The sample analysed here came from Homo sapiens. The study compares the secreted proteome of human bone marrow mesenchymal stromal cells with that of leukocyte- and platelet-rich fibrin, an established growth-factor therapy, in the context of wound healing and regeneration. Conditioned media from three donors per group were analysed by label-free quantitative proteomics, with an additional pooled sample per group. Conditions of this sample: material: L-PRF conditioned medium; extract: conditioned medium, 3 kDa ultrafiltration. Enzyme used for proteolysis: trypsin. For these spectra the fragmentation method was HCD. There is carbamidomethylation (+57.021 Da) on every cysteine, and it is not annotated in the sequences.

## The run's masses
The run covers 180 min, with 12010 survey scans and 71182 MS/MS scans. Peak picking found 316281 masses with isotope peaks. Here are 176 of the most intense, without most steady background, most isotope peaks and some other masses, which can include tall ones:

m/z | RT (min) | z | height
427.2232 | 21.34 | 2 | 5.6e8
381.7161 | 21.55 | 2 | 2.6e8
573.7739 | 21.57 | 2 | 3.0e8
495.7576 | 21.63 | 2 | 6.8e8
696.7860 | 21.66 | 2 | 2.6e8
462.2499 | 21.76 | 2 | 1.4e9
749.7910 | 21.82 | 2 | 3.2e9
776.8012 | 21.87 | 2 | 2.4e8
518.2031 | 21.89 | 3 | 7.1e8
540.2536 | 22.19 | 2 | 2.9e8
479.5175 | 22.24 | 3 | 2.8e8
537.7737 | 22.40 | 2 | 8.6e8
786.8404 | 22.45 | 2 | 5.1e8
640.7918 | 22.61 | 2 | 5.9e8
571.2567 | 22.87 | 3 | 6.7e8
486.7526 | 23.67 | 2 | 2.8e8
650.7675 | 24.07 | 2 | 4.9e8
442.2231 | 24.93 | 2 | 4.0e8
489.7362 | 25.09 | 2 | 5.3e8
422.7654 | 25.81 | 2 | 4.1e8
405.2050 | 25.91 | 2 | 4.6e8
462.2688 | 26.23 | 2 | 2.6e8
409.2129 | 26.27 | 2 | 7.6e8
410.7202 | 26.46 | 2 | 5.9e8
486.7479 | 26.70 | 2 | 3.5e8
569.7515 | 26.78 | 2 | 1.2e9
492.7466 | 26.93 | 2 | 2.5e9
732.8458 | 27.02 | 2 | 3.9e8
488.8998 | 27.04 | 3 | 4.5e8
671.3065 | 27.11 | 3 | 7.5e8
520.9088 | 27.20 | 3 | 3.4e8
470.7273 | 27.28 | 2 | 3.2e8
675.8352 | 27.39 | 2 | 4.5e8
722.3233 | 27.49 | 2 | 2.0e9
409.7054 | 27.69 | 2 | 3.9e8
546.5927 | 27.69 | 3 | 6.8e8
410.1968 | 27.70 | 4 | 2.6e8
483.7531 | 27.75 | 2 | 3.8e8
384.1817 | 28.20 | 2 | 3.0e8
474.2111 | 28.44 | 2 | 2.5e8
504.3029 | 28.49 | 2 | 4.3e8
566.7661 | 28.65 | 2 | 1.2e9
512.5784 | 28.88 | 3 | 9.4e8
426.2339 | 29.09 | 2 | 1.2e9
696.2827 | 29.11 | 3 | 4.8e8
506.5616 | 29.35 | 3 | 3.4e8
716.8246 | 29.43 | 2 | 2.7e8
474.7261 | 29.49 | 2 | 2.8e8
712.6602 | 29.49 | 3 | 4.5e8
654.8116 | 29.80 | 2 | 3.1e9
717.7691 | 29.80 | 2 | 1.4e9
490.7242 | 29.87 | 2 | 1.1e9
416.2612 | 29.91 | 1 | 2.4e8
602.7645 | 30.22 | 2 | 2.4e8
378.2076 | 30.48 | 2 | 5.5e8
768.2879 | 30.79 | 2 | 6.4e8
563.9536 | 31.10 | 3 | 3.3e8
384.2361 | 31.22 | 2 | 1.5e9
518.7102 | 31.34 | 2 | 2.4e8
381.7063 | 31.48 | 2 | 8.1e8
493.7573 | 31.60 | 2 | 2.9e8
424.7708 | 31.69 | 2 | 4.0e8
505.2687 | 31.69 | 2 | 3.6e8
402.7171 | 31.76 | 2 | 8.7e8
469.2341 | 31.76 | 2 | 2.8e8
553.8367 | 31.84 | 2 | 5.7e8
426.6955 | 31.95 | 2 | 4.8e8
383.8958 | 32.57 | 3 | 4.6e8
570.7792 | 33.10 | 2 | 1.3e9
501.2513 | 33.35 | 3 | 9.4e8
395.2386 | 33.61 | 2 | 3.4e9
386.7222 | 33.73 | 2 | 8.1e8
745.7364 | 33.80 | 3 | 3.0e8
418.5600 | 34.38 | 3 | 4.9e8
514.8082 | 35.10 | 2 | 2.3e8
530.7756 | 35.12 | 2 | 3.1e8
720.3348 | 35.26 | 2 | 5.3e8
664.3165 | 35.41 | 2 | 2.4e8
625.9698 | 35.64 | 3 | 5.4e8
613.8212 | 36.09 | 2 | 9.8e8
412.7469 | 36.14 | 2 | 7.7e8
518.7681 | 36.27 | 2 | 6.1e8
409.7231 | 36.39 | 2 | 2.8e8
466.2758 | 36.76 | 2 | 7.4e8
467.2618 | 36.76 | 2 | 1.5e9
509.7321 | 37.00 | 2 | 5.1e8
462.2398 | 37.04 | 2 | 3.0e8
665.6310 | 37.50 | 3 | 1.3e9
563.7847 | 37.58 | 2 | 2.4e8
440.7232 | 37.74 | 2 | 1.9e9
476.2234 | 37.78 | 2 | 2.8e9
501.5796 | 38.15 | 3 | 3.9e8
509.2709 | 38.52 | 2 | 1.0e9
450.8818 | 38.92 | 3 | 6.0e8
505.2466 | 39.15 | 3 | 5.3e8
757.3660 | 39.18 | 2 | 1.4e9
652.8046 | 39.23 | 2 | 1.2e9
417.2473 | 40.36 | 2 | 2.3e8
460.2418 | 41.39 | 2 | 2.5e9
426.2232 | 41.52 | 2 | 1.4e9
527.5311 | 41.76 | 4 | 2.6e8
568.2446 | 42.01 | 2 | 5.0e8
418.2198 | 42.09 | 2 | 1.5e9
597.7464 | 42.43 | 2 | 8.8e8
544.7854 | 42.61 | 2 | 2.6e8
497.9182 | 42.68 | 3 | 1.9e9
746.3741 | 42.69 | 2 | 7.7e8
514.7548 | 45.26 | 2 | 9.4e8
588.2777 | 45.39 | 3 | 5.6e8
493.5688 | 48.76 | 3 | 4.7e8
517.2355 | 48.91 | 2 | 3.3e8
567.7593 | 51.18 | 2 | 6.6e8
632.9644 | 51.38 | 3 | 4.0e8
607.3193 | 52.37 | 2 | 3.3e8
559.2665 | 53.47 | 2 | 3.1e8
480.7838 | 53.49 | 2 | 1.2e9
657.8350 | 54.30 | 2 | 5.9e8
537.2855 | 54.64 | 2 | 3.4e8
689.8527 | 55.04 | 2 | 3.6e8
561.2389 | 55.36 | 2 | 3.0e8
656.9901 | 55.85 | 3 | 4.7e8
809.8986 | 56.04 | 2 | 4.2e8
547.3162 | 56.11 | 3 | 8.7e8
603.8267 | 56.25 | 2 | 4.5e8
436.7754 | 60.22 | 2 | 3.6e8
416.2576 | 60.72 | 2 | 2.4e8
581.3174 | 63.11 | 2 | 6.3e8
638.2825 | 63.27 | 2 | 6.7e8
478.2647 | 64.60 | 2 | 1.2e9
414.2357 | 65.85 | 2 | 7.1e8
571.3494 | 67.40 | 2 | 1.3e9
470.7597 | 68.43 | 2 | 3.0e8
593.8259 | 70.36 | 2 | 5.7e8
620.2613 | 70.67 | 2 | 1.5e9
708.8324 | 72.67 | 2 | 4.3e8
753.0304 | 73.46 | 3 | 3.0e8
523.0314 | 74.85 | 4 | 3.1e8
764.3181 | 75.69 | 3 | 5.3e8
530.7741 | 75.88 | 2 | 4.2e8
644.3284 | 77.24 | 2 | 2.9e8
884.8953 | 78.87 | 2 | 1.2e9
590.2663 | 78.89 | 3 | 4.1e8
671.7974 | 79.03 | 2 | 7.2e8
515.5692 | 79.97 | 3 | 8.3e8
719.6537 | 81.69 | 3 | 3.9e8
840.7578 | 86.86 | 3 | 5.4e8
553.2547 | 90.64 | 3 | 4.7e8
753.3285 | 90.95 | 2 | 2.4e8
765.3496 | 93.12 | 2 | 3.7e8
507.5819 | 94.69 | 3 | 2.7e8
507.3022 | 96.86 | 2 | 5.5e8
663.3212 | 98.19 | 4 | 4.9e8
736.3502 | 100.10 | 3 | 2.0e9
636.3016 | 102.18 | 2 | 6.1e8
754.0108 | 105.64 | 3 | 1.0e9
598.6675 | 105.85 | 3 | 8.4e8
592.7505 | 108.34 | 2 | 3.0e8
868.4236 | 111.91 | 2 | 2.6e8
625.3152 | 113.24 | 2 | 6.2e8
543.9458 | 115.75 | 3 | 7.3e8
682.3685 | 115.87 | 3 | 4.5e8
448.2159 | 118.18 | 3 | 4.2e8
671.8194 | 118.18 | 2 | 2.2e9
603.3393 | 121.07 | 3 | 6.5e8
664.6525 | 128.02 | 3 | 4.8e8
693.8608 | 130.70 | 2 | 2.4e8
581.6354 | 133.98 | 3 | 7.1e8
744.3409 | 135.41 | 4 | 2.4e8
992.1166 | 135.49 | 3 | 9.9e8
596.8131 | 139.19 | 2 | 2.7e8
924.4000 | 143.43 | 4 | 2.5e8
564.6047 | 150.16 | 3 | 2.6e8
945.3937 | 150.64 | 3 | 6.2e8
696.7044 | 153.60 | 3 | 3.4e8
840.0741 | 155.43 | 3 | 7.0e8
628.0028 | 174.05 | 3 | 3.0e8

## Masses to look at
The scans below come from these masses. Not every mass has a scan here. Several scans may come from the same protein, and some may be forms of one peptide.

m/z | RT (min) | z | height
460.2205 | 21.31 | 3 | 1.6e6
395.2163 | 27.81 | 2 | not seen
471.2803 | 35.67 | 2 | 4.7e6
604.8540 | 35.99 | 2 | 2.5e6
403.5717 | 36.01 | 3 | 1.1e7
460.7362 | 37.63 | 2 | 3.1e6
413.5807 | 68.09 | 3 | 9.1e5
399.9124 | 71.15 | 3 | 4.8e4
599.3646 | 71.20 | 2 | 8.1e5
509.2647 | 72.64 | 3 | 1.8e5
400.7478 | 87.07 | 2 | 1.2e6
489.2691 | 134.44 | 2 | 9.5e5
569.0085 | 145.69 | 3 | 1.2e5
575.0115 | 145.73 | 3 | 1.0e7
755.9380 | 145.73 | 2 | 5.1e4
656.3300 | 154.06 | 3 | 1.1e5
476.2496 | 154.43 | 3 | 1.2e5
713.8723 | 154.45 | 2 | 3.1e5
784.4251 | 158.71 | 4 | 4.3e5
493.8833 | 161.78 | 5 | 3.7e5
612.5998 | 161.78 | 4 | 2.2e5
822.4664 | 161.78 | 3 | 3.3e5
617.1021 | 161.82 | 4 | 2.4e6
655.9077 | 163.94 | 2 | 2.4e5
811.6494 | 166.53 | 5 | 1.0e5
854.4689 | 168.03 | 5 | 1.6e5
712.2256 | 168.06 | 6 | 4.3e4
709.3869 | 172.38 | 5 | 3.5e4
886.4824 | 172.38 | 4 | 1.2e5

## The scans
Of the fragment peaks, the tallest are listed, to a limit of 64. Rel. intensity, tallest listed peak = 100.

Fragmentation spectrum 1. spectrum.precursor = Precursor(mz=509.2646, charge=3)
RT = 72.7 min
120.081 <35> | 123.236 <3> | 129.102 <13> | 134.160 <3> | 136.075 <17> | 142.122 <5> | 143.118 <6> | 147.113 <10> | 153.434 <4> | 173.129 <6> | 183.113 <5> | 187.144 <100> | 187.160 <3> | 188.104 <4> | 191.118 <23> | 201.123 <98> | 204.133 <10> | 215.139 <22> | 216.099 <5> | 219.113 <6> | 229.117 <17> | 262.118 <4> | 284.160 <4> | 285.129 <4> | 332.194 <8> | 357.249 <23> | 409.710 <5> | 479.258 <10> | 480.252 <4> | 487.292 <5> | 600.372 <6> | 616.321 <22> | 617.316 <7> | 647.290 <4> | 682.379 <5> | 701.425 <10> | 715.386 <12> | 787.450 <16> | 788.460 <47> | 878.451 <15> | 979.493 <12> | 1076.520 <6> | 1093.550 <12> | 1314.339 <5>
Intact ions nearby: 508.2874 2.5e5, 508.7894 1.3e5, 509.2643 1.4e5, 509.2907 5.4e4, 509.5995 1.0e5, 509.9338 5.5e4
Peptide matches: {"TLAFNTYVHFQGK": 0.99}
From: Angiotensinogen (AGT, P01019)
Annotation: y1 (147.113) | y2 (204.133) | y3 (332.194) | y4 (479.258) | y5 (616.321) | y6 (715.386) | y7 (878.451) | y8 (979.493) | y9 (1093.550) | b2 (215.139) | y1-18 (129.102) | y9-17 (1076.520) | a2 (187.144) | internal NT-28 (188.104) | internal AF-28 (191.118) | internal NT (216.099) | internal AF (219.113) | internal FN (262.118) | F immonium (120.081) | Y immonium (136.075)

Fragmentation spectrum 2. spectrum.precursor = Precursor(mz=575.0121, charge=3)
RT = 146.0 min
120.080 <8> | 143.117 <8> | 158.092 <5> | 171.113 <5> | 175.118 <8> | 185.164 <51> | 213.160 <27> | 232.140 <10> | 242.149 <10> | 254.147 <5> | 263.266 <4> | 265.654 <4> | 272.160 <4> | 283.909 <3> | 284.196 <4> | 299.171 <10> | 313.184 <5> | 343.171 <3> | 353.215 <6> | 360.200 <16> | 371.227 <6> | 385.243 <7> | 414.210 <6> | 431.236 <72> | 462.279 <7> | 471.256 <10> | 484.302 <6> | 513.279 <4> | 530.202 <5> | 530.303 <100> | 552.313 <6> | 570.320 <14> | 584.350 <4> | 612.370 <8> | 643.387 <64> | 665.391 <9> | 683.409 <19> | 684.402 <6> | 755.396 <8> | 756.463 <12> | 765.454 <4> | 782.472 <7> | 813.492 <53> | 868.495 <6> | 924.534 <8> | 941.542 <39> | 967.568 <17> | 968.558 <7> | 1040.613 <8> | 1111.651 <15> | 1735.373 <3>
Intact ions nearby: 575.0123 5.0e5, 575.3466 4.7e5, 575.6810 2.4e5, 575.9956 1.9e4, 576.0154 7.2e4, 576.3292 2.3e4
Peptide matches: {"VLSALQAVQGLLVAQGR": 0.99}
From: Angiotensinogen (AGT, P01019)
Annotation: y1 (175.118) | y2 (232.140) | y3 (360.200) | y4 (431.236) | y5 (530.303) | y5^2 (265.654) | y6 (643.387) | y7 (756.463) | y8 (813.492) | y9 (941.542) | y10 (1040.613) | y11 (1111.651) | b2 (213.160) | b4 (371.227) | b6 (612.370) | b7 (683.409) | b8 (782.472) | b10 (967.568) | y1-17 (158.092) | y3-17 (343.171) | y4-17 (414.210) | y5-17 (513.279) | y9-17 (924.534) | b4-18 (353.215) | b7-18 (665.391) | b8-17 (765.454) | a2 (185.164) | internal AV-28 (143.117) | internal AV (171.113) | internal LQ (242.149) | internal LSA-18 (254.147) | internal LSA (272.160) | internal GLL (284.196) | internal QAV (299.171) | internal ALQ (313.184) | internal LSAL (385.243)

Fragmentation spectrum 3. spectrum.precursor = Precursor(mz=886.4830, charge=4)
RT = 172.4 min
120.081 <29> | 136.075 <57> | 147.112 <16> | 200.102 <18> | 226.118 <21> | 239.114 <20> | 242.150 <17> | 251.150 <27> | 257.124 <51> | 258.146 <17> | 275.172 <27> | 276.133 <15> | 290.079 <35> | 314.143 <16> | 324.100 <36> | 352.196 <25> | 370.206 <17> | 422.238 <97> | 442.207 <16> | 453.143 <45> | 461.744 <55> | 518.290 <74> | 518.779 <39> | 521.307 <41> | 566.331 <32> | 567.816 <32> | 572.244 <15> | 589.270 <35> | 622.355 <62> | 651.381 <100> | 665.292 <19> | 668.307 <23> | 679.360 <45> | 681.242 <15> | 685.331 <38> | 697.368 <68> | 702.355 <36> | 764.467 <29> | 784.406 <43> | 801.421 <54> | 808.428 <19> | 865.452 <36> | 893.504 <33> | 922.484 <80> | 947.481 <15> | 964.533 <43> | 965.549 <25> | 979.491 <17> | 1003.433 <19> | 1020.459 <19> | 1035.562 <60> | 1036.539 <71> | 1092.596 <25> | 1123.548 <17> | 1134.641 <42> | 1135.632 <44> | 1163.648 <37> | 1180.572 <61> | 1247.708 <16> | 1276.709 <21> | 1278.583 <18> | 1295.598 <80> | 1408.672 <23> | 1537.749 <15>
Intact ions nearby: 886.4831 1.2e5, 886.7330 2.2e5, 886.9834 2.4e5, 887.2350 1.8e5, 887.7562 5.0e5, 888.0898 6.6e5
Peptide matches: {"TIHLTMPQLVLQGSYDLQDLLAQAELPAILHT": 0.99}
From: Angiotensinogen (AGT, P01019)
Annotation: y2 (257.124) | y3 (370.206) | y4^2 (242.150) | y6 (651.381) | y7 (764.467) | y8 (893.504) | y9 (964.533) | y10 (1092.596) | y11 (1163.648) | y12 (1276.709) | b3 (352.196) | b5 (566.331) | b6 (697.368) | b8 (922.484) | b8^2 (461.744) | b9 (1035.562) | b9^2 (518.290) | b10 (1134.641) | b10^2 (567.816) | b11 (1247.708) | y2-18 (239.114) | y15-17^2 (808.428) | b6-18 (679.360) | b17-17^2 (947.481) | internal AQ (200.102) | internal PQ (226.118) | internal IH (251.150) | Y immonium (136.075)

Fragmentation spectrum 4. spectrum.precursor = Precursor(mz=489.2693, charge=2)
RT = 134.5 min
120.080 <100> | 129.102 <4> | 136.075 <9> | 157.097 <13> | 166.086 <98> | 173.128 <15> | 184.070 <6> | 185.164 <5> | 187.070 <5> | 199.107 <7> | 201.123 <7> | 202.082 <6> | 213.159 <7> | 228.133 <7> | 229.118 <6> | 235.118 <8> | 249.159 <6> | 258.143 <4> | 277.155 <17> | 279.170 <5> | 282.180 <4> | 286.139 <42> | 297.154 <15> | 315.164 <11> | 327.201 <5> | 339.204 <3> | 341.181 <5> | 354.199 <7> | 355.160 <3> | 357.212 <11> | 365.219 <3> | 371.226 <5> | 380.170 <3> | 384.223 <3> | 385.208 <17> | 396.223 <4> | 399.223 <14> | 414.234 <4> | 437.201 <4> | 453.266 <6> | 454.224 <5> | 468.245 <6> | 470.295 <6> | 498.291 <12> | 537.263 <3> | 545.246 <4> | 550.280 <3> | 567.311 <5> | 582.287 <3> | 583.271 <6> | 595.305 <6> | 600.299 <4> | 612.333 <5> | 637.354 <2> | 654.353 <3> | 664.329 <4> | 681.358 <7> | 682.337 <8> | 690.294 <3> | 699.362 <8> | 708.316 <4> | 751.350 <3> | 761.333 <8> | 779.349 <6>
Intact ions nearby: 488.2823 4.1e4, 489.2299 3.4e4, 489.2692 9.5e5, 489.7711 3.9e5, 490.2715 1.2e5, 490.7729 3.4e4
Peptide matches: {"VGEVLNSIF": 0.99}
From: Angiotensinogen (AGT, P01019)
Annotation: y1 (166.086) | y2 (279.170) | b2 (157.097) | b3 (286.139) | b4 (385.208) | b5 (498.291) | b6 (612.333) | b7 (699.362) | b6-17 (595.305) | b7-18 (681.358) | b7-17 (682.337) | a2 (129.102) | a3 (258.143) | a4 (357.212) | a5 (470.295) | internal SI-28 (173.128) | internal NS-18 (184.070) | internal VL-28 (185.164) | internal GE (187.070) | internal SI (201.123) | internal NS (202.082) | internal VL (213.159) | internal LN (228.133) | internal EV (229.118) | internal LNS-18 (297.154) | internal LNS (315.164) | internal VLN (327.201) | internal GEVL (399.223) | internal VLNS (414.234) | F immonium (120.080)

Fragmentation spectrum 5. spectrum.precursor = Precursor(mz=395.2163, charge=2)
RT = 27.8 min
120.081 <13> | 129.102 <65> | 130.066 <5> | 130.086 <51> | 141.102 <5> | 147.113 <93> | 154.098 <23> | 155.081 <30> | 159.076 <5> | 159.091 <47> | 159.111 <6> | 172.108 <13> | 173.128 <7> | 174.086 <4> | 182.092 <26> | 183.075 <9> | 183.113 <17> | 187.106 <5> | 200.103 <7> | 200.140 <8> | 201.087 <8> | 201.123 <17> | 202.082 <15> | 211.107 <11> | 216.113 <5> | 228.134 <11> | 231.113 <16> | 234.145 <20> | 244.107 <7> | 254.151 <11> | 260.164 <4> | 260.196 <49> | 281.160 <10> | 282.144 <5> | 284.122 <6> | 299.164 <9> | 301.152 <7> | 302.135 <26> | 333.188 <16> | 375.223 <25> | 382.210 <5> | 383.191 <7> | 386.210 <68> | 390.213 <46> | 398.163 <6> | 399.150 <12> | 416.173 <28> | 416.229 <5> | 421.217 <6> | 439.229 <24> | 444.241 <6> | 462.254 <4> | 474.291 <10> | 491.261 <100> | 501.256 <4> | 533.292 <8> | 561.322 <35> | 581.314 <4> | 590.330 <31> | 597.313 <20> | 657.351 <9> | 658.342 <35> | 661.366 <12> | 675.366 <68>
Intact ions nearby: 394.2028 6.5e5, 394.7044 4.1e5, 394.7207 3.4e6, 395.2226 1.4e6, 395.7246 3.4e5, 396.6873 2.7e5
Peptide matches: {"QAVTGWK": 0.99}
From: Angiotensinogen (AGT, P01019)
Annotation: y1 (147.113) | y2 (333.188) | y3 (390.213) | y4 (491.261) | y5 (590.330) | y6 (661.366) | b2 (200.103) | y1-18 (129.102) | y1-17 (130.086) | b2-18 (182.092) | b2-17 (183.075) | b3-18 (281.160) | b3-17 (282.144) | b4-18 (382.210) | b4-17 (383.191) | b5-18 (439.229) | a2 (172.108) | parent-18^2 (386.210) | internal TG (159.076) | internal VT-28 (173.128) | internal VT-18 (183.113) | internal VT (201.123) | internal GW-28 (216.113) | internal GW (244.107) | W immonium (159.091)

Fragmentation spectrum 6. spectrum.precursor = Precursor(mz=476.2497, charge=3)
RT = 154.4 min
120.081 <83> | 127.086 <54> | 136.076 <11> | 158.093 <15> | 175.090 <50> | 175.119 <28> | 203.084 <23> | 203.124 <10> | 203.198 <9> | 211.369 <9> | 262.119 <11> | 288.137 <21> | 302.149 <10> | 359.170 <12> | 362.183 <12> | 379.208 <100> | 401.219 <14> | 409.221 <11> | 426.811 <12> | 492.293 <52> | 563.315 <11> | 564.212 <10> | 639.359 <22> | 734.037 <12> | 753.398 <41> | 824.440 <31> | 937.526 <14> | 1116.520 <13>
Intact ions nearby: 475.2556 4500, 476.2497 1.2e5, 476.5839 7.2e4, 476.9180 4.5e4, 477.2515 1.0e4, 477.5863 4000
Peptide matches: {"AMVGMLANFLGFR": 0.99}
From: Angiotensinogen (AGT, P01019)
Annotation: y1 (175.119) | y3 (379.208) | y4 (492.293) | y5 (639.359) | y6 (753.398) | y7 (824.440) | y8 (937.526) | b2 (203.084) | b3 (302.149) | b4 (359.170) | y1-17 (158.093) | y3-17 (362.183) | a2 (175.090) | internal NF (262.119) | internal MVG (288.137) | internal VGML (401.219) | F immonium (120.081)

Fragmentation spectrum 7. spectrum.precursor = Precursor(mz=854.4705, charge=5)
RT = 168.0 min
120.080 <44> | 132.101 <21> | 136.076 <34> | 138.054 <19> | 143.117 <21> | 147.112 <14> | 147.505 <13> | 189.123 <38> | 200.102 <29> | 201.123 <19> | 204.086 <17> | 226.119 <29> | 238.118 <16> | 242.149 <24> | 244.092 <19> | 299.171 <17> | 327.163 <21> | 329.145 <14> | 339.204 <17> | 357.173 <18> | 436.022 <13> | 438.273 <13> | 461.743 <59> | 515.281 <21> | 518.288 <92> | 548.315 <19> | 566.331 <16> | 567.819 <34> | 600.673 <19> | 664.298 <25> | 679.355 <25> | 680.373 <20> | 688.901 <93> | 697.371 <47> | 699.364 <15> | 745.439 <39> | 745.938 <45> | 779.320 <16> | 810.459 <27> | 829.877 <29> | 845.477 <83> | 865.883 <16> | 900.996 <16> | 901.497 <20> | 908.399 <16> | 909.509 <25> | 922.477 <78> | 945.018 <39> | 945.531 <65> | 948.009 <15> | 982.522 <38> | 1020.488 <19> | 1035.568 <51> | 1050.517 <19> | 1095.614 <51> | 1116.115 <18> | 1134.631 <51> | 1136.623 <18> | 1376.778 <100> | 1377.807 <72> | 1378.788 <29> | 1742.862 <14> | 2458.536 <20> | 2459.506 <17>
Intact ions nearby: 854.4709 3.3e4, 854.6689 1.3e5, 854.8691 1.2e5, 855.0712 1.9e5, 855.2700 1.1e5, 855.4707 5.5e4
Against scan 3, the neutral mass is about 725.41 Da heavier. Recurring here: scan 3's b5, b6, b8, b8^2, b9, b9^2, b10 and b10^2. Moved by the same mass: scan 3's y2 to 982.522 (y8 here), y3 to 1095.614 (y9 here), y6 to 1376.778 (y12 here).
Peptide matches: {"TIHLTMPQLVLQGSYDLQDLLAQAELPAILHTELNLQK": 0.90}
From: Angiotensinogen (AGT, P01019)
Annotation: y1 (147.112) | y7 (845.477) | y8 (982.522) | y9 (1095.614) | y9^2 (548.315) | y12 (1376.778) | y12^2 (688.901) | y13^2 (745.439) | y16^2 (909.509) | y17^2 (945.018) | b5 (566.331) | b6 (697.371) | b8 (922.477) | b8^2 (461.743) | b9 (1035.568) | b9^2 (518.288) | b10 (1134.631) | b10^2 (567.819) | y12-17^2 (680.373) | y16-17^2 (900.996) | b6-18 (679.355) | internal AQ (200.102) | internal PQ (226.119) | internal QL (242.149) | internal QD (244.092) | internal LQG (299.171) | internal QAE (329.145) | internal PQL (339.204) | internal PQLV (438.273) | Y immonium (136.076) | y13^2 M+1 (745.938) | y16-17^2 M+1 (901.497)

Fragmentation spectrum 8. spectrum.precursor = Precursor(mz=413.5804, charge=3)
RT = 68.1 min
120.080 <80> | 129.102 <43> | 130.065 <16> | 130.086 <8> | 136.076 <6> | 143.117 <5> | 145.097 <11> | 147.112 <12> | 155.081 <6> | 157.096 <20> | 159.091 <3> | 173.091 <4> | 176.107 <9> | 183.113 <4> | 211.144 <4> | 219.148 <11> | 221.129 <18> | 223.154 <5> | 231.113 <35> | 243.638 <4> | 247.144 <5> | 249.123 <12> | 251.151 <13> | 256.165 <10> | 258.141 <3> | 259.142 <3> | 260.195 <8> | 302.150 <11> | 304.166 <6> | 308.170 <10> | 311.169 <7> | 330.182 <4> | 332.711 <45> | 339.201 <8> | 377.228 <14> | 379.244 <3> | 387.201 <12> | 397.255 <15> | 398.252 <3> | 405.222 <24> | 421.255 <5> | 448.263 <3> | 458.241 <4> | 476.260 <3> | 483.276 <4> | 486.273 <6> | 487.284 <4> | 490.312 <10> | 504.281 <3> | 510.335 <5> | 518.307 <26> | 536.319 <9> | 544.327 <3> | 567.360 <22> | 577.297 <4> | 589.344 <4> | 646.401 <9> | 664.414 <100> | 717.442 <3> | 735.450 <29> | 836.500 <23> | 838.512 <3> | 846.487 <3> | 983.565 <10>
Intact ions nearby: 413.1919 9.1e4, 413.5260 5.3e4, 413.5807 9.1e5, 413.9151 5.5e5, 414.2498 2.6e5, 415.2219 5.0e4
Peptide matches: {"VGVFTAPGLHLK": 0.99}
From: Angiotensinogen (AGT, P01019)
Annotation: y1 (147.112) | y2 (260.195) | y3 (397.255) | y4 (510.335) | y5 (567.360) | y6 (664.414) | y6^2 (332.711) | y7 (735.450) | y8 (836.500) | y9 (983.565) | b2 (157.096) | b3 (256.165) | b5 (504.281) | y1-17 (130.086) | y3-18 (379.244) | y9-18^2 (483.276) | b5-18 (486.273) | a2 (129.102) | internal TA-28 (145.097) | internal PG (155.081) | internal TA (173.091) | internal VF-28 (219.148) | internal FT-28 (221.129) | internal LH-28 (223.154) | internal FT-18 (231.113) | internal VF (247.144) | internal FT (249.123) | internal LH (251.151) | internal GVF (304.166) | internal GLH (308.170) | internal APGL (339.201) | internal PGLH (405.222) | internal GLHL (421.255) | internal PGLHL (518.307) | F immonium (120.080)

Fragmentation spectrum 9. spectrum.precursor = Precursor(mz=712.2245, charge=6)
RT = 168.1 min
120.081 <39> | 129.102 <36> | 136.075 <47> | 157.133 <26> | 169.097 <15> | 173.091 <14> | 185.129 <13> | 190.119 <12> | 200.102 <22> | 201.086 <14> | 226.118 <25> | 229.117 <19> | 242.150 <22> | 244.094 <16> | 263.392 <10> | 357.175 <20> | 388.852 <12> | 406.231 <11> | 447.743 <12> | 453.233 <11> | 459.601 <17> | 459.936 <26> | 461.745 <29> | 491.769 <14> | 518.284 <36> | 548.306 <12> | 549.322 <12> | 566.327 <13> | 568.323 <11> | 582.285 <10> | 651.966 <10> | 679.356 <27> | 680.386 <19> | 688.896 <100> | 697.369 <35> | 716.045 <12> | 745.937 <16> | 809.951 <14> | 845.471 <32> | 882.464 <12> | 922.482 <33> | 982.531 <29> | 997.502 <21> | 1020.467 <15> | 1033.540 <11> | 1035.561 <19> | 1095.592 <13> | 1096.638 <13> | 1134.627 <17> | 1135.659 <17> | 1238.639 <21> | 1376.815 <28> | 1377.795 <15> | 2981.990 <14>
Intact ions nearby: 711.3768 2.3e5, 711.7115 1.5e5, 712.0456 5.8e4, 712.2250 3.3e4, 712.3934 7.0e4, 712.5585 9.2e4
The same neutral mass as scan 7, in a different charge state and at about the same time. Shared peaks include scan 7's b8^2, b9, b9^2, b10, y7, y8, y9^2 and y12^2.
Peptide matches: {"TIHLTMPQLVLQGSYDLQDLLAQAELPAILHTELNLQK": 0.90}
From: Angiotensinogen (AGT, P01019)
Annotation: y7 (845.471) | y8 (982.531) | y8^2 (491.769) | y9^2 (548.306) | y12^2 (688.896) | y12^3 (459.601) | y14^2 (809.951) | b5 (566.327) | b6 (697.369) | b8 (922.482) | b8^2 (461.745) | b9 (1035.561) | b9^2 (518.284) | b10 (1134.627) | y1-18 (129.102) | y12-17^2 (680.386) | b6-18 (679.356) | b8-17^2 (453.233) | internal LA-28 (157.133) | internal PA (169.097) | internal AE-28 (173.091) | internal LA (185.129) | internal AQ (200.102) | internal AE (201.086) | internal PQ (226.118) | internal DL (229.117) | internal QL (242.150) | internal QD (244.094) | internal DLQ (357.175) | Y immonium (136.075) | y12^3 M+1 (459.936)

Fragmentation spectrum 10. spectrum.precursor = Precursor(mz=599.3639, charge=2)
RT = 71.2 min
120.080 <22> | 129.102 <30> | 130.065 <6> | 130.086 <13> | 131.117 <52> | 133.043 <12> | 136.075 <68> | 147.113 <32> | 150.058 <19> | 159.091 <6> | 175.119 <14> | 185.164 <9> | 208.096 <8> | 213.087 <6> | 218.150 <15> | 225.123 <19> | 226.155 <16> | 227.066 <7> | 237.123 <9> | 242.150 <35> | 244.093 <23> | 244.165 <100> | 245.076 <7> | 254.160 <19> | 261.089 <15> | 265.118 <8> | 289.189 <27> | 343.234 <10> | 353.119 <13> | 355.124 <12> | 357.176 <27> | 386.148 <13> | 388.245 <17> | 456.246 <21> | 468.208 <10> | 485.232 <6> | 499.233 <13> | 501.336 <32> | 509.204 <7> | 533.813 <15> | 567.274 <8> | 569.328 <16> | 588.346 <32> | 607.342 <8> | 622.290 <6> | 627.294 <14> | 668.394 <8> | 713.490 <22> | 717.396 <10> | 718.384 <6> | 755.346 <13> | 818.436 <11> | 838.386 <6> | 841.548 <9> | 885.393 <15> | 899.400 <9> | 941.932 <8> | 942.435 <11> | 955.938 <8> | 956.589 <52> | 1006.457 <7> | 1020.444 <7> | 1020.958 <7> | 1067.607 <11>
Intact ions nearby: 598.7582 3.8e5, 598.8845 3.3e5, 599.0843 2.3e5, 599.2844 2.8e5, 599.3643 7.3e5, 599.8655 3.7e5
Peptide matches: {"LQDQLVLVAAK": 0.99}
From: Angiotensinogen (AGT, P01019)
Annotation: y1 (147.113) | y2 (218.150) | y3 (289.189) | y5 (501.336) | y7 (713.490) | y8 (841.548) | b2 (242.150) | b3 (357.176) | b4 (485.232) | y1-18 (129.102) | y1-17 (130.086) | y10-17 (1067.607) | y10-18^2 (533.813) | b2-17 (225.123) | b4-17 (468.208) | internal DQLV (456.246)

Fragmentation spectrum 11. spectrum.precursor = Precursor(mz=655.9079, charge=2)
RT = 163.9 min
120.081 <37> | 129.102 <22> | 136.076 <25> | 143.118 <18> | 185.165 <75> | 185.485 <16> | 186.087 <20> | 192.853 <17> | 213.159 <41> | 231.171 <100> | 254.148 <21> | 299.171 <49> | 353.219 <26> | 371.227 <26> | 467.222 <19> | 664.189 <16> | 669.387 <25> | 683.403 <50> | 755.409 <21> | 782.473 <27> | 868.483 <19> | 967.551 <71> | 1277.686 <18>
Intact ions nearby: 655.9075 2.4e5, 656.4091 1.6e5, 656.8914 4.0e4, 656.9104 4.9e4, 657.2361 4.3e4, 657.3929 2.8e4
Compared with scan 2, the neutral mass is about 412.21 Da lighter. Recurring here: that scan's b2, b4, b7, b8 and b10. Moved by the same mass: that scan's y6 to 231.171 (y2 here).
Peptide matches: {"VLSALQAVQGLLV": 0.99}
From: Angiotensinogen (AGT, P01019)
Annotation: y2 (231.171) | b2 (213.159) | b4 (371.227) | b7 (683.403) | b8 (782.473) | b10 (967.551) | b4-18 (353.219) | a2 (185.165) | internal QG (186.087) | internal QAV (299.171)

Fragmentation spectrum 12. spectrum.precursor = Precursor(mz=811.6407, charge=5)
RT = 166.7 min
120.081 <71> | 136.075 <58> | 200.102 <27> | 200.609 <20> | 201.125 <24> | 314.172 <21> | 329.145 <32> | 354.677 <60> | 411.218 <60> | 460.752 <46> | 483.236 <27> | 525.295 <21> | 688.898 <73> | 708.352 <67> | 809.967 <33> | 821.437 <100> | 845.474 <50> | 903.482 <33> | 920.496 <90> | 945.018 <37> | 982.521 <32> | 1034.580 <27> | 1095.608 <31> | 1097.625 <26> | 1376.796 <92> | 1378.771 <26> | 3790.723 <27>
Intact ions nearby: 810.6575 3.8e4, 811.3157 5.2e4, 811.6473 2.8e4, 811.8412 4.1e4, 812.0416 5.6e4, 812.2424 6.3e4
Compared with scan 9, the neutral mass is about 214.14 Da lighter. Shared peaks include that scan's y7, y8, y12^2 and y14^2. Shifted by that mass, divided by the ion's charge: that scan's b6 to 483.236 (b4 here), b8 to 708.352 (b6 here), b8^2 to 354.677 (b6^2 here), b9 to 821.437 (b7 here), b9^2 to 411.218 (b7^2 here).
Peptide matches: {"HLTMPQLVLQGSYDLQDLLAQAELPAILHTELNLQK": 0.90}
From: Angiotensinogen (AGT, P01019)
Annotation: y7 (845.474) | y8 (982.521) | y9 (1095.608) | y12 (1376.796) | y12^2 (688.898) | y14^2 (809.967) | y17^2 (945.018) | b4 (483.236) | b6 (708.352) | b6^2 (354.677) | b7 (821.437) | b7^2 (411.218) | b8 (920.496) | b8^2 (460.752) | b8-17 (903.482) | internal AQ (200.102) | internal AEL (314.172) | internal QAE (329.145) | Y immonium (136.075)

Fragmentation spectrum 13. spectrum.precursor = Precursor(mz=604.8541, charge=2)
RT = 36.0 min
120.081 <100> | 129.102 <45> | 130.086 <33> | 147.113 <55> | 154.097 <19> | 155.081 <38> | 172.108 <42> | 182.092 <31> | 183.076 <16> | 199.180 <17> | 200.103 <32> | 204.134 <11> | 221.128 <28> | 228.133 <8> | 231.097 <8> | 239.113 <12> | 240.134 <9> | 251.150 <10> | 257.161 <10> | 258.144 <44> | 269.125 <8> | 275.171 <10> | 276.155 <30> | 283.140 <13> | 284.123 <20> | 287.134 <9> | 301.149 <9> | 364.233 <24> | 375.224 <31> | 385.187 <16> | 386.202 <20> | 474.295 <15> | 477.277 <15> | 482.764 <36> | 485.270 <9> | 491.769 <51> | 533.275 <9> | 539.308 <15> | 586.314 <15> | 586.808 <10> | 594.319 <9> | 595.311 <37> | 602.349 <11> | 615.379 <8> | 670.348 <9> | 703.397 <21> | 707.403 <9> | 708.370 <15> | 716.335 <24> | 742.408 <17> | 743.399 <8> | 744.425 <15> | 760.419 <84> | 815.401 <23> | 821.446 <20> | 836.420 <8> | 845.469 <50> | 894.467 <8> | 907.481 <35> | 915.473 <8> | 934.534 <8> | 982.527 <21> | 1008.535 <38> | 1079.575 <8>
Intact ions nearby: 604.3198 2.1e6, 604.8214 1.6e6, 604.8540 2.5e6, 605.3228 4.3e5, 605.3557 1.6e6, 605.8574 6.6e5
Relative to scan 9, this peptide measures about 3059.61 Da lighter. Shared peaks include scan 9's y7, y8 and y8^2.
Peptide matches: {"ILHTELNLQK": 0.99}
From: Angiotensinogen (AGT, P01019)
Annotation: y1 (147.113) | y2 (275.171) | y5 (615.379) | y6 (744.425) | y7 (845.469) | y8 (982.527) | y8^2 (491.769) | b3 (364.233) | b5 (594.319) | b6 (707.403) | b7 (821.446) | b8 (934.534) | y1-18 (129.102) | y1-17 (130.086) | y2-18 (257.161) | y2-17 (258.144) | y4-17 (485.270) | y8-18^2 (482.764) | y9-18^2 (539.308) | a2 (199.180)

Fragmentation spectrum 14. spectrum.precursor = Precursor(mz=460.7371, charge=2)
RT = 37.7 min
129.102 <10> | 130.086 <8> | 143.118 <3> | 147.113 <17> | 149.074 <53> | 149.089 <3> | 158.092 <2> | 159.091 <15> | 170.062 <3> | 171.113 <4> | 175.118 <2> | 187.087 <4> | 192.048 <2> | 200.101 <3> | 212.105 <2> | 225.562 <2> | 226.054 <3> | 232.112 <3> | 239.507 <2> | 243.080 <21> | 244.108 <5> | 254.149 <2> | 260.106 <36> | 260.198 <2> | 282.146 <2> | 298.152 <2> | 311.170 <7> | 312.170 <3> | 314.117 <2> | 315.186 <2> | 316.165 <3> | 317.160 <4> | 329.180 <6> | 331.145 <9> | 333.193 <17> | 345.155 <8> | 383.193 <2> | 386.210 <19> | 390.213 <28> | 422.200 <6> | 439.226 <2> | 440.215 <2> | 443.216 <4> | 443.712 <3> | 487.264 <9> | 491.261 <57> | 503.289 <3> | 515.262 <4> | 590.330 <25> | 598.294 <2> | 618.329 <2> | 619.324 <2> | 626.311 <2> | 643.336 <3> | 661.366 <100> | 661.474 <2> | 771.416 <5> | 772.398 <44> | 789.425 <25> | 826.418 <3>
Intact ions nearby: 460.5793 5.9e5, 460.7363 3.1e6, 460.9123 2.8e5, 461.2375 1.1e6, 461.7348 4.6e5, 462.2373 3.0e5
Relative to scan 5, this peptide measures about 131.04 Da heavier. Shared peaks include scan 5's y1, y2, y3, y4, y5 and y6. Shifted by that mass: that scan's b2 to 331.145 (b3 here).
Peptide matches: {"MQAVTGWK": 0.99}
From: Angiotensinogen (AGT, P01019)
Annotation: y1 (147.113) | y2 (333.193) | y3 (390.213) | y4 (491.261) | y5 (590.330) | y6 (661.366) | y7 (789.425) | b2 (260.106) | b3 (331.145) | y1-18 (129.102) | y1-17 (130.086) | y2-17 (316.165) | y7-18 (771.416) | y7-17 (772.398) | y7-18^2 (386.210) | b2-17 (243.080) | b3-17 (314.117) | a2 (232.112) | internal AV-28 (143.118) | internal AV (171.113) | internal QA (200.101) | internal GW (244.108) | internal AVTG (329.180) | internal TGW (345.155) | W immonium (159.091)

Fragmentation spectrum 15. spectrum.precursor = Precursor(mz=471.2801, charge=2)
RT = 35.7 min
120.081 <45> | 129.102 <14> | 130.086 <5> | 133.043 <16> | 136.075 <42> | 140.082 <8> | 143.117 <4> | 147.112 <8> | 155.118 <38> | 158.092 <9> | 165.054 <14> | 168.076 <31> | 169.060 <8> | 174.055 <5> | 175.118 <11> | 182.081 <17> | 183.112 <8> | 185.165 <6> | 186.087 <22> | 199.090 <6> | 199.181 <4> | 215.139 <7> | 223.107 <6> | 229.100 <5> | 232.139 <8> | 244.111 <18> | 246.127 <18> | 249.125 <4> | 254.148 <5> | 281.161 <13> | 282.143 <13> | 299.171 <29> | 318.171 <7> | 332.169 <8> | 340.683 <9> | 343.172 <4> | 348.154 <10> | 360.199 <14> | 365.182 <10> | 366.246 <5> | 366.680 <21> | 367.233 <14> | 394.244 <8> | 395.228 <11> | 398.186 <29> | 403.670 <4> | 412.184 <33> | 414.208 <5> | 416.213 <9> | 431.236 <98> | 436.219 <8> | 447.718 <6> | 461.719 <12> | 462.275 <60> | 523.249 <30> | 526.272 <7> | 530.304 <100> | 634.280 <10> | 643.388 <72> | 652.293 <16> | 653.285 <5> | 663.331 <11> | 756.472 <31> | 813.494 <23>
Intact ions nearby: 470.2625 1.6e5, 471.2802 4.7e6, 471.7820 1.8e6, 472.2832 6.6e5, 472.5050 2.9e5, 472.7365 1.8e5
Against scan 2, this peptide measures about 781.47 Da lighter. The peaks in common include scan 2's y1, y2, y3, y4, y5, y6, y7 and y8.
Peptide matches: {"QGLLVAQGR": 0.99}
From: Angiotensinogen (AGT, P01019)
Annotation: y1 (175.118) | y2 (232.139) | y3 (360.199) | y4 (431.236) | y5 (530.304) | y6 (643.388) | y7 (756.472) | y8 (813.494) | b2 (186.087) | b3 (299.171) | y3-17 (343.172) | y4-17 (414.208) | b2-18 (168.076) | b2-17 (169.060) | b3-18 (281.161) | b3-17 (282.143) | b4-18 (394.244) | b4-17 (395.228) | a2 (158.092) | parent-18^2 (462.275)

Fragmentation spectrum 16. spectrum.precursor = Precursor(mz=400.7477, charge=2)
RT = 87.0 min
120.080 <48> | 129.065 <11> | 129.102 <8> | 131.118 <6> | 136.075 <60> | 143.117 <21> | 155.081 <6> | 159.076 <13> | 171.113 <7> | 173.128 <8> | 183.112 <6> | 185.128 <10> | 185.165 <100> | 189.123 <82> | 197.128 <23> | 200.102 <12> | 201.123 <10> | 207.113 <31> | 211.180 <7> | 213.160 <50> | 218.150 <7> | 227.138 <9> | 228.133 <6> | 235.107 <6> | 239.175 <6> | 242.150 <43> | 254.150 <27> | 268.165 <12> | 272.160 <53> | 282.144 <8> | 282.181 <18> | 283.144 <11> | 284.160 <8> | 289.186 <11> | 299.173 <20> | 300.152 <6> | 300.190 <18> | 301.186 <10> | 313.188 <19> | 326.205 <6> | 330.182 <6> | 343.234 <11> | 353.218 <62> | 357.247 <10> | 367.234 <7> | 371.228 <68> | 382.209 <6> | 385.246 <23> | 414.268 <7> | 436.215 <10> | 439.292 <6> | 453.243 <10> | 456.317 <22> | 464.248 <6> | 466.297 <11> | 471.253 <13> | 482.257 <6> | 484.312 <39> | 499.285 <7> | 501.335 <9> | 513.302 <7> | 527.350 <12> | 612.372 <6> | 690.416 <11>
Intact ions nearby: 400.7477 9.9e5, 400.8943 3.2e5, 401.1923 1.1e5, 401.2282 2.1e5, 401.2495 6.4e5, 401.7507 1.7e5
Relative to scan 2, the neutral mass is about 922.53 Da lighter. Recurring here: that scan's b2, b4 and b6. Moved by the same mass: scan 2's y11 to 189.123 (y2 here).
Peptide matches: {"VLSALQAV": 0.95}
From: Angiotensinogen (AGT, P01019)
Annotation: y2 (189.123) | b2 (213.160) | b3 (300.190) | b4 (371.228) | b5 (484.312) | b6 (612.372) | y2-18 (171.113) | y3-18 (299.173) | y3-17 (300.152) | b3-18 (282.181) | b4-18 (353.218) | b5-18 (466.297) | a2 (185.165) | a4 (343.234) | a5 (456.317) | internal LSA-18 (254.150) | internal LSA (272.160) | internal ALQ (313.188) | internal LSAL (385.246)

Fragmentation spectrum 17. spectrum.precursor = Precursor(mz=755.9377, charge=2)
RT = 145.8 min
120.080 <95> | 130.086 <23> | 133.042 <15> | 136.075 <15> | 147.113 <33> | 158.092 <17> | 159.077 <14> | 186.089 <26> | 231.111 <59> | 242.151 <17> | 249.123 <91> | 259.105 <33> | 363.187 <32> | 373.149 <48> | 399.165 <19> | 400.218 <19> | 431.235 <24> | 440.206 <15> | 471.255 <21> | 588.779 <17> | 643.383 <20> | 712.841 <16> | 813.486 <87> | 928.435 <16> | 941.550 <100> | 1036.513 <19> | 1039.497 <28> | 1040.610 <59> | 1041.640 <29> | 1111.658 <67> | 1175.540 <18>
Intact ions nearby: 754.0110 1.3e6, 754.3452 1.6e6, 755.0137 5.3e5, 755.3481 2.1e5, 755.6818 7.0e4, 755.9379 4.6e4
Relative to scan 2, the neutral mass is about 212.15 Da lighter. The two peak together, so the shorter may have broken off the longer in the ion source. Recurring here: that scan's y4, y6, y8, y9, y10 and y11. Moved by the same mass: that scan's b4 to 159.077 (b2 here), b6 to 400.218 (b4 here), b7 to 471.255 (b5 here).
Peptide matches: {"SALQAVQGLLVAQGR": 0.99}
From: Angiotensinogen (AGT, P01019)
Annotation: y4 (431.235) | y6 (643.383) | y8 (813.486) | y9 (941.550) | y10 (1040.610) | y11 (1111.658) | b2 (159.077) | b4 (400.218) | b5 (471.255) | y1-17 (158.092)

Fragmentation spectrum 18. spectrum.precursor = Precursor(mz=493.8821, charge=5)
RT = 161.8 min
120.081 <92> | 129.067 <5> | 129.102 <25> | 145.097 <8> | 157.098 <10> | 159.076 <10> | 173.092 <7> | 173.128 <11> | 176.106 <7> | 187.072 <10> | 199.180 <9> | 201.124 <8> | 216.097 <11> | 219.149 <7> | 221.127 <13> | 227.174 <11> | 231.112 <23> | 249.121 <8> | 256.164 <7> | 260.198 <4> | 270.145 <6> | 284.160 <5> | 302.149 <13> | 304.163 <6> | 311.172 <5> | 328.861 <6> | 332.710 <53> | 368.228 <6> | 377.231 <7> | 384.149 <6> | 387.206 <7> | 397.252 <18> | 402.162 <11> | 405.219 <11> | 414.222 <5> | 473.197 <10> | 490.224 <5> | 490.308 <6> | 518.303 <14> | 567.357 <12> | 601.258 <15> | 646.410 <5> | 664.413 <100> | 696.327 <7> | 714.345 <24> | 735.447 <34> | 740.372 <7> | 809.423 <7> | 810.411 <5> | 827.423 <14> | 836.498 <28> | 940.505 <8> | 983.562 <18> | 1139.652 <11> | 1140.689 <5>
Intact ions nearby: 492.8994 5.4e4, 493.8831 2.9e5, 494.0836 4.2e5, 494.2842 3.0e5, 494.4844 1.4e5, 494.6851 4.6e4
Compared with scan 8, the neutral mass is about 1226.65 Da heavier. The peaks in common include scan 8's y2, y3, y5, y6, y6^2, y7, y8 and y9.
Peptide matches: {"ADSQAQLLLSTVVGVFTAPGLHLK": 0.99}
From: Angiotensinogen (AGT, P01019)
Annotation: y2 (260.198) | y3 (397.252) | y5 (567.357) | y6 (664.413) | y6^2 (332.710) | y7 (735.447) | y7^2 (368.228) | y8 (836.498) | y9 (983.562) | y11 (1139.652) | b2 (187.072) | b4 (402.162) | b5 (473.197) | b6 (601.258) | b7 (714.345) | b8 (827.423) | b9 (940.505) | y1-18 (129.102) | b4-18 (384.149) | b7-18 (696.327) | b8-18 (809.423) | a2 (159.076) | internal TA-28 (145.097) | internal VG (157.098) | internal TA (173.092) | internal LS-28 (173.128) | internal LL-28 (199.180) | internal LS (201.124) | internal SQ (216.097) | internal FT-28 (221.127) | internal LL (227.174) | internal FT-18 (231.112) | internal FT (249.121) | internal VVG (256.164) | internal TAP (270.145) | internal GVF (304.163) | F immonium (120.081)

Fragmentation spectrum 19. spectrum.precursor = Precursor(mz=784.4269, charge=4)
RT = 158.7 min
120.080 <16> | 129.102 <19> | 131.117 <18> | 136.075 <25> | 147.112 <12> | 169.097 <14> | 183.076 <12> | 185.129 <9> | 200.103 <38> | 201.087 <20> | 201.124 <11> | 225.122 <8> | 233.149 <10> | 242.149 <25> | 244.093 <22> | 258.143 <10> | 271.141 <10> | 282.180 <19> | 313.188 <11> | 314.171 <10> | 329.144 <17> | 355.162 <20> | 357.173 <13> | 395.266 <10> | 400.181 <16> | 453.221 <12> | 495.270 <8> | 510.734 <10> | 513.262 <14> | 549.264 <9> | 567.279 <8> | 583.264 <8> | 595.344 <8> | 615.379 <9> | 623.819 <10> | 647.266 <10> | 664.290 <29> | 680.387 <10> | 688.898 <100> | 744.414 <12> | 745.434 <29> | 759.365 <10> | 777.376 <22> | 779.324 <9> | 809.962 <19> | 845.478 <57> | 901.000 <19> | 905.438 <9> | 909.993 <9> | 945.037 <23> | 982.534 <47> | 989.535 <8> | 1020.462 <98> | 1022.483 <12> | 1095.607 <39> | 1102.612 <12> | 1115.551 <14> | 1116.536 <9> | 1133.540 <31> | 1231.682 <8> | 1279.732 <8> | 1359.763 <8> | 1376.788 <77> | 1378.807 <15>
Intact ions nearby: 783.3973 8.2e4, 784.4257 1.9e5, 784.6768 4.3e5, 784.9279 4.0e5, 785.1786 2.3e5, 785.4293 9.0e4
Against scan 12, this peptide measures about 919.49 Da lighter. The peaks in common include that scan's y7, y8, y9, y12, y12^2, y14^2 and y17^2.
Peptide matches: {"LQGSYDLQDLLAQAELPAILHTELNLQK": 0.99}
From: Angiotensinogen (AGT, P01019)
Annotation: y1 (147.112) | y5 (615.379) | y6 (744.414) | y7 (845.478) | y8 (982.534) | y9 (1095.607) | y11 (1279.732) | y12 (1376.788) | y12^2 (688.898) | y13^2 (745.434) | y14^2 (809.962) | y17^2 (945.037) | b2 (242.149) | b5 (549.264) | b6 (664.290) | b7 (777.376) | b8 (905.438) | b9 (1020.462) | b10 (1133.540) | y1-18 (129.102) | y2-17 (258.143) | y12-17 (1359.763) | y12-17^2 (680.387) | y16-17^2 (901.000) | b2-17 (225.122) | b6-17 (647.266) | b7-18 (759.365) | b10-18 (1115.551) | b10-17 (1116.536) | internal PA (169.097) | internal AE-18 (183.076) | internal LA (185.129) | internal AQ (200.103) | internal AE (201.087) | internal QD (244.093) | internal AQA (271.141) | internal LPA (282.180) | internal LAQ (313.188) | internal AEL (314.171) | internal QAE (329.144) | internal DLQ (357.173) | internal LPAI (395.266) | internal AQAE (400.181) | Y immonium (136.075)

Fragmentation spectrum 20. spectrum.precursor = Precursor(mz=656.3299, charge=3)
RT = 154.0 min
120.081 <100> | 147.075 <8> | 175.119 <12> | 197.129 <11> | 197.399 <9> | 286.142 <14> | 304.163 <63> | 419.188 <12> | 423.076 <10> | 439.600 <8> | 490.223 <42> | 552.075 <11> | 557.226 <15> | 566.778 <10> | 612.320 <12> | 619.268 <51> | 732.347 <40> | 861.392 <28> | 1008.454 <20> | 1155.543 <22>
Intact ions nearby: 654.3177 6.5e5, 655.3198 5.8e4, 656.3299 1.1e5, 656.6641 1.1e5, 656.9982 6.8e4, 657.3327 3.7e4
Peptide matches: {"VGEVLNSIFFELEADER": 0.99}
From: Angiotensinogen (AGT, P01019)
Annotation: y1 (175.119) | y2 (304.163) | y3 (419.188) | y4 (490.223) | y5 (619.268) | y6 (732.347) | y7 (861.392) | y8 (1008.454) | y9 (1155.543) | b3 (286.142) | F immonium (120.081)

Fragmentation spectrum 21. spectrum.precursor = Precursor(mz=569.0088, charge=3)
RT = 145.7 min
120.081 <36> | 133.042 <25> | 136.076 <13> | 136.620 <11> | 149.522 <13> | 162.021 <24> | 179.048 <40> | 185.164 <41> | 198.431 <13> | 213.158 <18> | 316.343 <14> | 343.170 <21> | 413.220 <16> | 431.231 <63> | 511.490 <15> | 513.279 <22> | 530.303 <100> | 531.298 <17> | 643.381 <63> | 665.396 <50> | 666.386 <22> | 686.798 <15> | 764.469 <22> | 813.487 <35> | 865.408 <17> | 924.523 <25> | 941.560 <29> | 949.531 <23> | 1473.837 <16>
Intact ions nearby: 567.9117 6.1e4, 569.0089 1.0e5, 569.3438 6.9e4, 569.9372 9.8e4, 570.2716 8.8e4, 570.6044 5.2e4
Relative to scan 2, the neutral mass is about 18.01 Da lighter. The peaks in common include that scan's b2, y4, y5, y6, y8 and y9. Shifted by that mass: that scan's b7 to 665.396, b8 to 764.469.
Peptide matches: {"VLS(-h2o)ALQAVQGLLVAQGR": 0.80}
From: Angiotensinogen (AGT, P01019), if the peptide is right
Annotation: y4 (431.231) | y5 (530.303) | y6 (643.381) | y8 (813.487) | y9 (941.560) | b2 (213.158) | b7 (665.396) | b8 (764.469) | b10 (949.531) | y3-17 (343.170) | y4-18 (413.220) | y5-17 (513.279) | y9-17 (924.523) | a2 (185.164)

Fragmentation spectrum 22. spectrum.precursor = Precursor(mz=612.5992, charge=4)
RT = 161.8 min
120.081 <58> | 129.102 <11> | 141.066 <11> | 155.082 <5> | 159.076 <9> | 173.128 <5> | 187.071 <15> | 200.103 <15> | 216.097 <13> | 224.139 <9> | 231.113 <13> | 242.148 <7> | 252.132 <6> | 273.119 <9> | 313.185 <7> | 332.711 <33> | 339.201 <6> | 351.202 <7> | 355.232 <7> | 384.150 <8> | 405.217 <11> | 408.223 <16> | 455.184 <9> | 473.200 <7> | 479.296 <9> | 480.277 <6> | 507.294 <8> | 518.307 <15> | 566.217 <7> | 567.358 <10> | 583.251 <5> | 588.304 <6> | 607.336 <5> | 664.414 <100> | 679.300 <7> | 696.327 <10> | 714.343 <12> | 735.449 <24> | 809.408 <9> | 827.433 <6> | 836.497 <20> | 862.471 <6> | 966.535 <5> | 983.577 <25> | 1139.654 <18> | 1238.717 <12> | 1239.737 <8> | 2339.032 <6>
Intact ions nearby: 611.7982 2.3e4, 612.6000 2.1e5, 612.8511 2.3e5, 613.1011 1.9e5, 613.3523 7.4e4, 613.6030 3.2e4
Peptide matches: unknown

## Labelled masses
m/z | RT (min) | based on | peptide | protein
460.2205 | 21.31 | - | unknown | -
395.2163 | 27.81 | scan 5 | QAVTGWK | AGT
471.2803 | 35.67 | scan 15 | QGLLVAQGR | AGT
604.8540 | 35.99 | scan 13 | ILHTELNLQK | AGT
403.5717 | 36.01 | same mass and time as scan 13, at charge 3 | ILHTELNLQK | AGT
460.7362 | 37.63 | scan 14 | MQAVTGWK | AGT
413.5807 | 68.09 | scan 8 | VGVFTAPGLHLK | AGT
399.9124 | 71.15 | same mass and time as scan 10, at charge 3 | LQDQLVLVAAK | AGT
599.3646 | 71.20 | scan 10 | LQDQLVLVAAK | AGT
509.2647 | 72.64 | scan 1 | TLAFNTYVHFQGK | AGT
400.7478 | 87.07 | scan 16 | VLSALQAV | AGT
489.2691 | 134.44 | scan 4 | VGEVLNSIF | AGT
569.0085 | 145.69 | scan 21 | VLS(-h2o)ALQAVQGLLVAQGR (uncertain) | AGT, if the peptide is right
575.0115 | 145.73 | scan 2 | VLSALQAVQGLLVAQGR | AGT
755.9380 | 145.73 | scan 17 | SALQAVQGLLVAQGR | AGT
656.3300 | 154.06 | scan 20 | VGEVLNSIFFELEADER | AGT
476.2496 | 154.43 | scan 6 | AMVGMLANFLGFR | AGT
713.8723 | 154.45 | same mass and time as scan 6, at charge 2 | AMVGMLANFLGFR | AGT
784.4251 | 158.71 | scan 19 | LQGSYDLQDLLAQAELPAILHTELNLQK | AGT
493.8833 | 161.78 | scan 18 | ADSQAQLLLSTVVGVFTAPGLHLK | AGT
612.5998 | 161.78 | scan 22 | unknown | -
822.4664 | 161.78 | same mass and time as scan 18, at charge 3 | ADSQAQLLLSTVVGVFTAPGLHLK | AGT
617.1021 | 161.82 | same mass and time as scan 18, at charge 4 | ADSQAQLLLSTVVGVFTAPGLHLK | AGT
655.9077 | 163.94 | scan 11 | VLSALQAVQGLLV | AGT
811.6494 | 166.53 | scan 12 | HLTMPQLVLQGSYDLQDLLAQAELPAILHTELNLQK | AGT
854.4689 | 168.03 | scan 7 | TIHLTMPQLVLQGSYDLQDLLAQAELPAILHTELNLQK | AGT
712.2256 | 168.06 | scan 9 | TIHLTMPQLVLQGSYDLQDLLAQAELPAILHTELNLQK | AGT
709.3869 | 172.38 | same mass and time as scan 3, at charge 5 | TIHLTMPQLVLQGSYDLQDLLAQAELPAILHT | AGT
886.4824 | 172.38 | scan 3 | TIHLTMPQLVLQGSYDLQDLLAQAELPAILHT | AGT

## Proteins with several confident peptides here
- Scans 1, 2, 3, 4, 5, 6, 7, 8, 9, 10, 11, 12, 13, 14, 15, 16, 17, 18, 19 and 20: 19 peptides of Angiotensinogen (AGT, P01019). These scans cover residues 75-85, 95-107, 171-211, 246-253, 266-278, 367-404 and 412-428 of its 476 residues. Scan 21 may belong here too.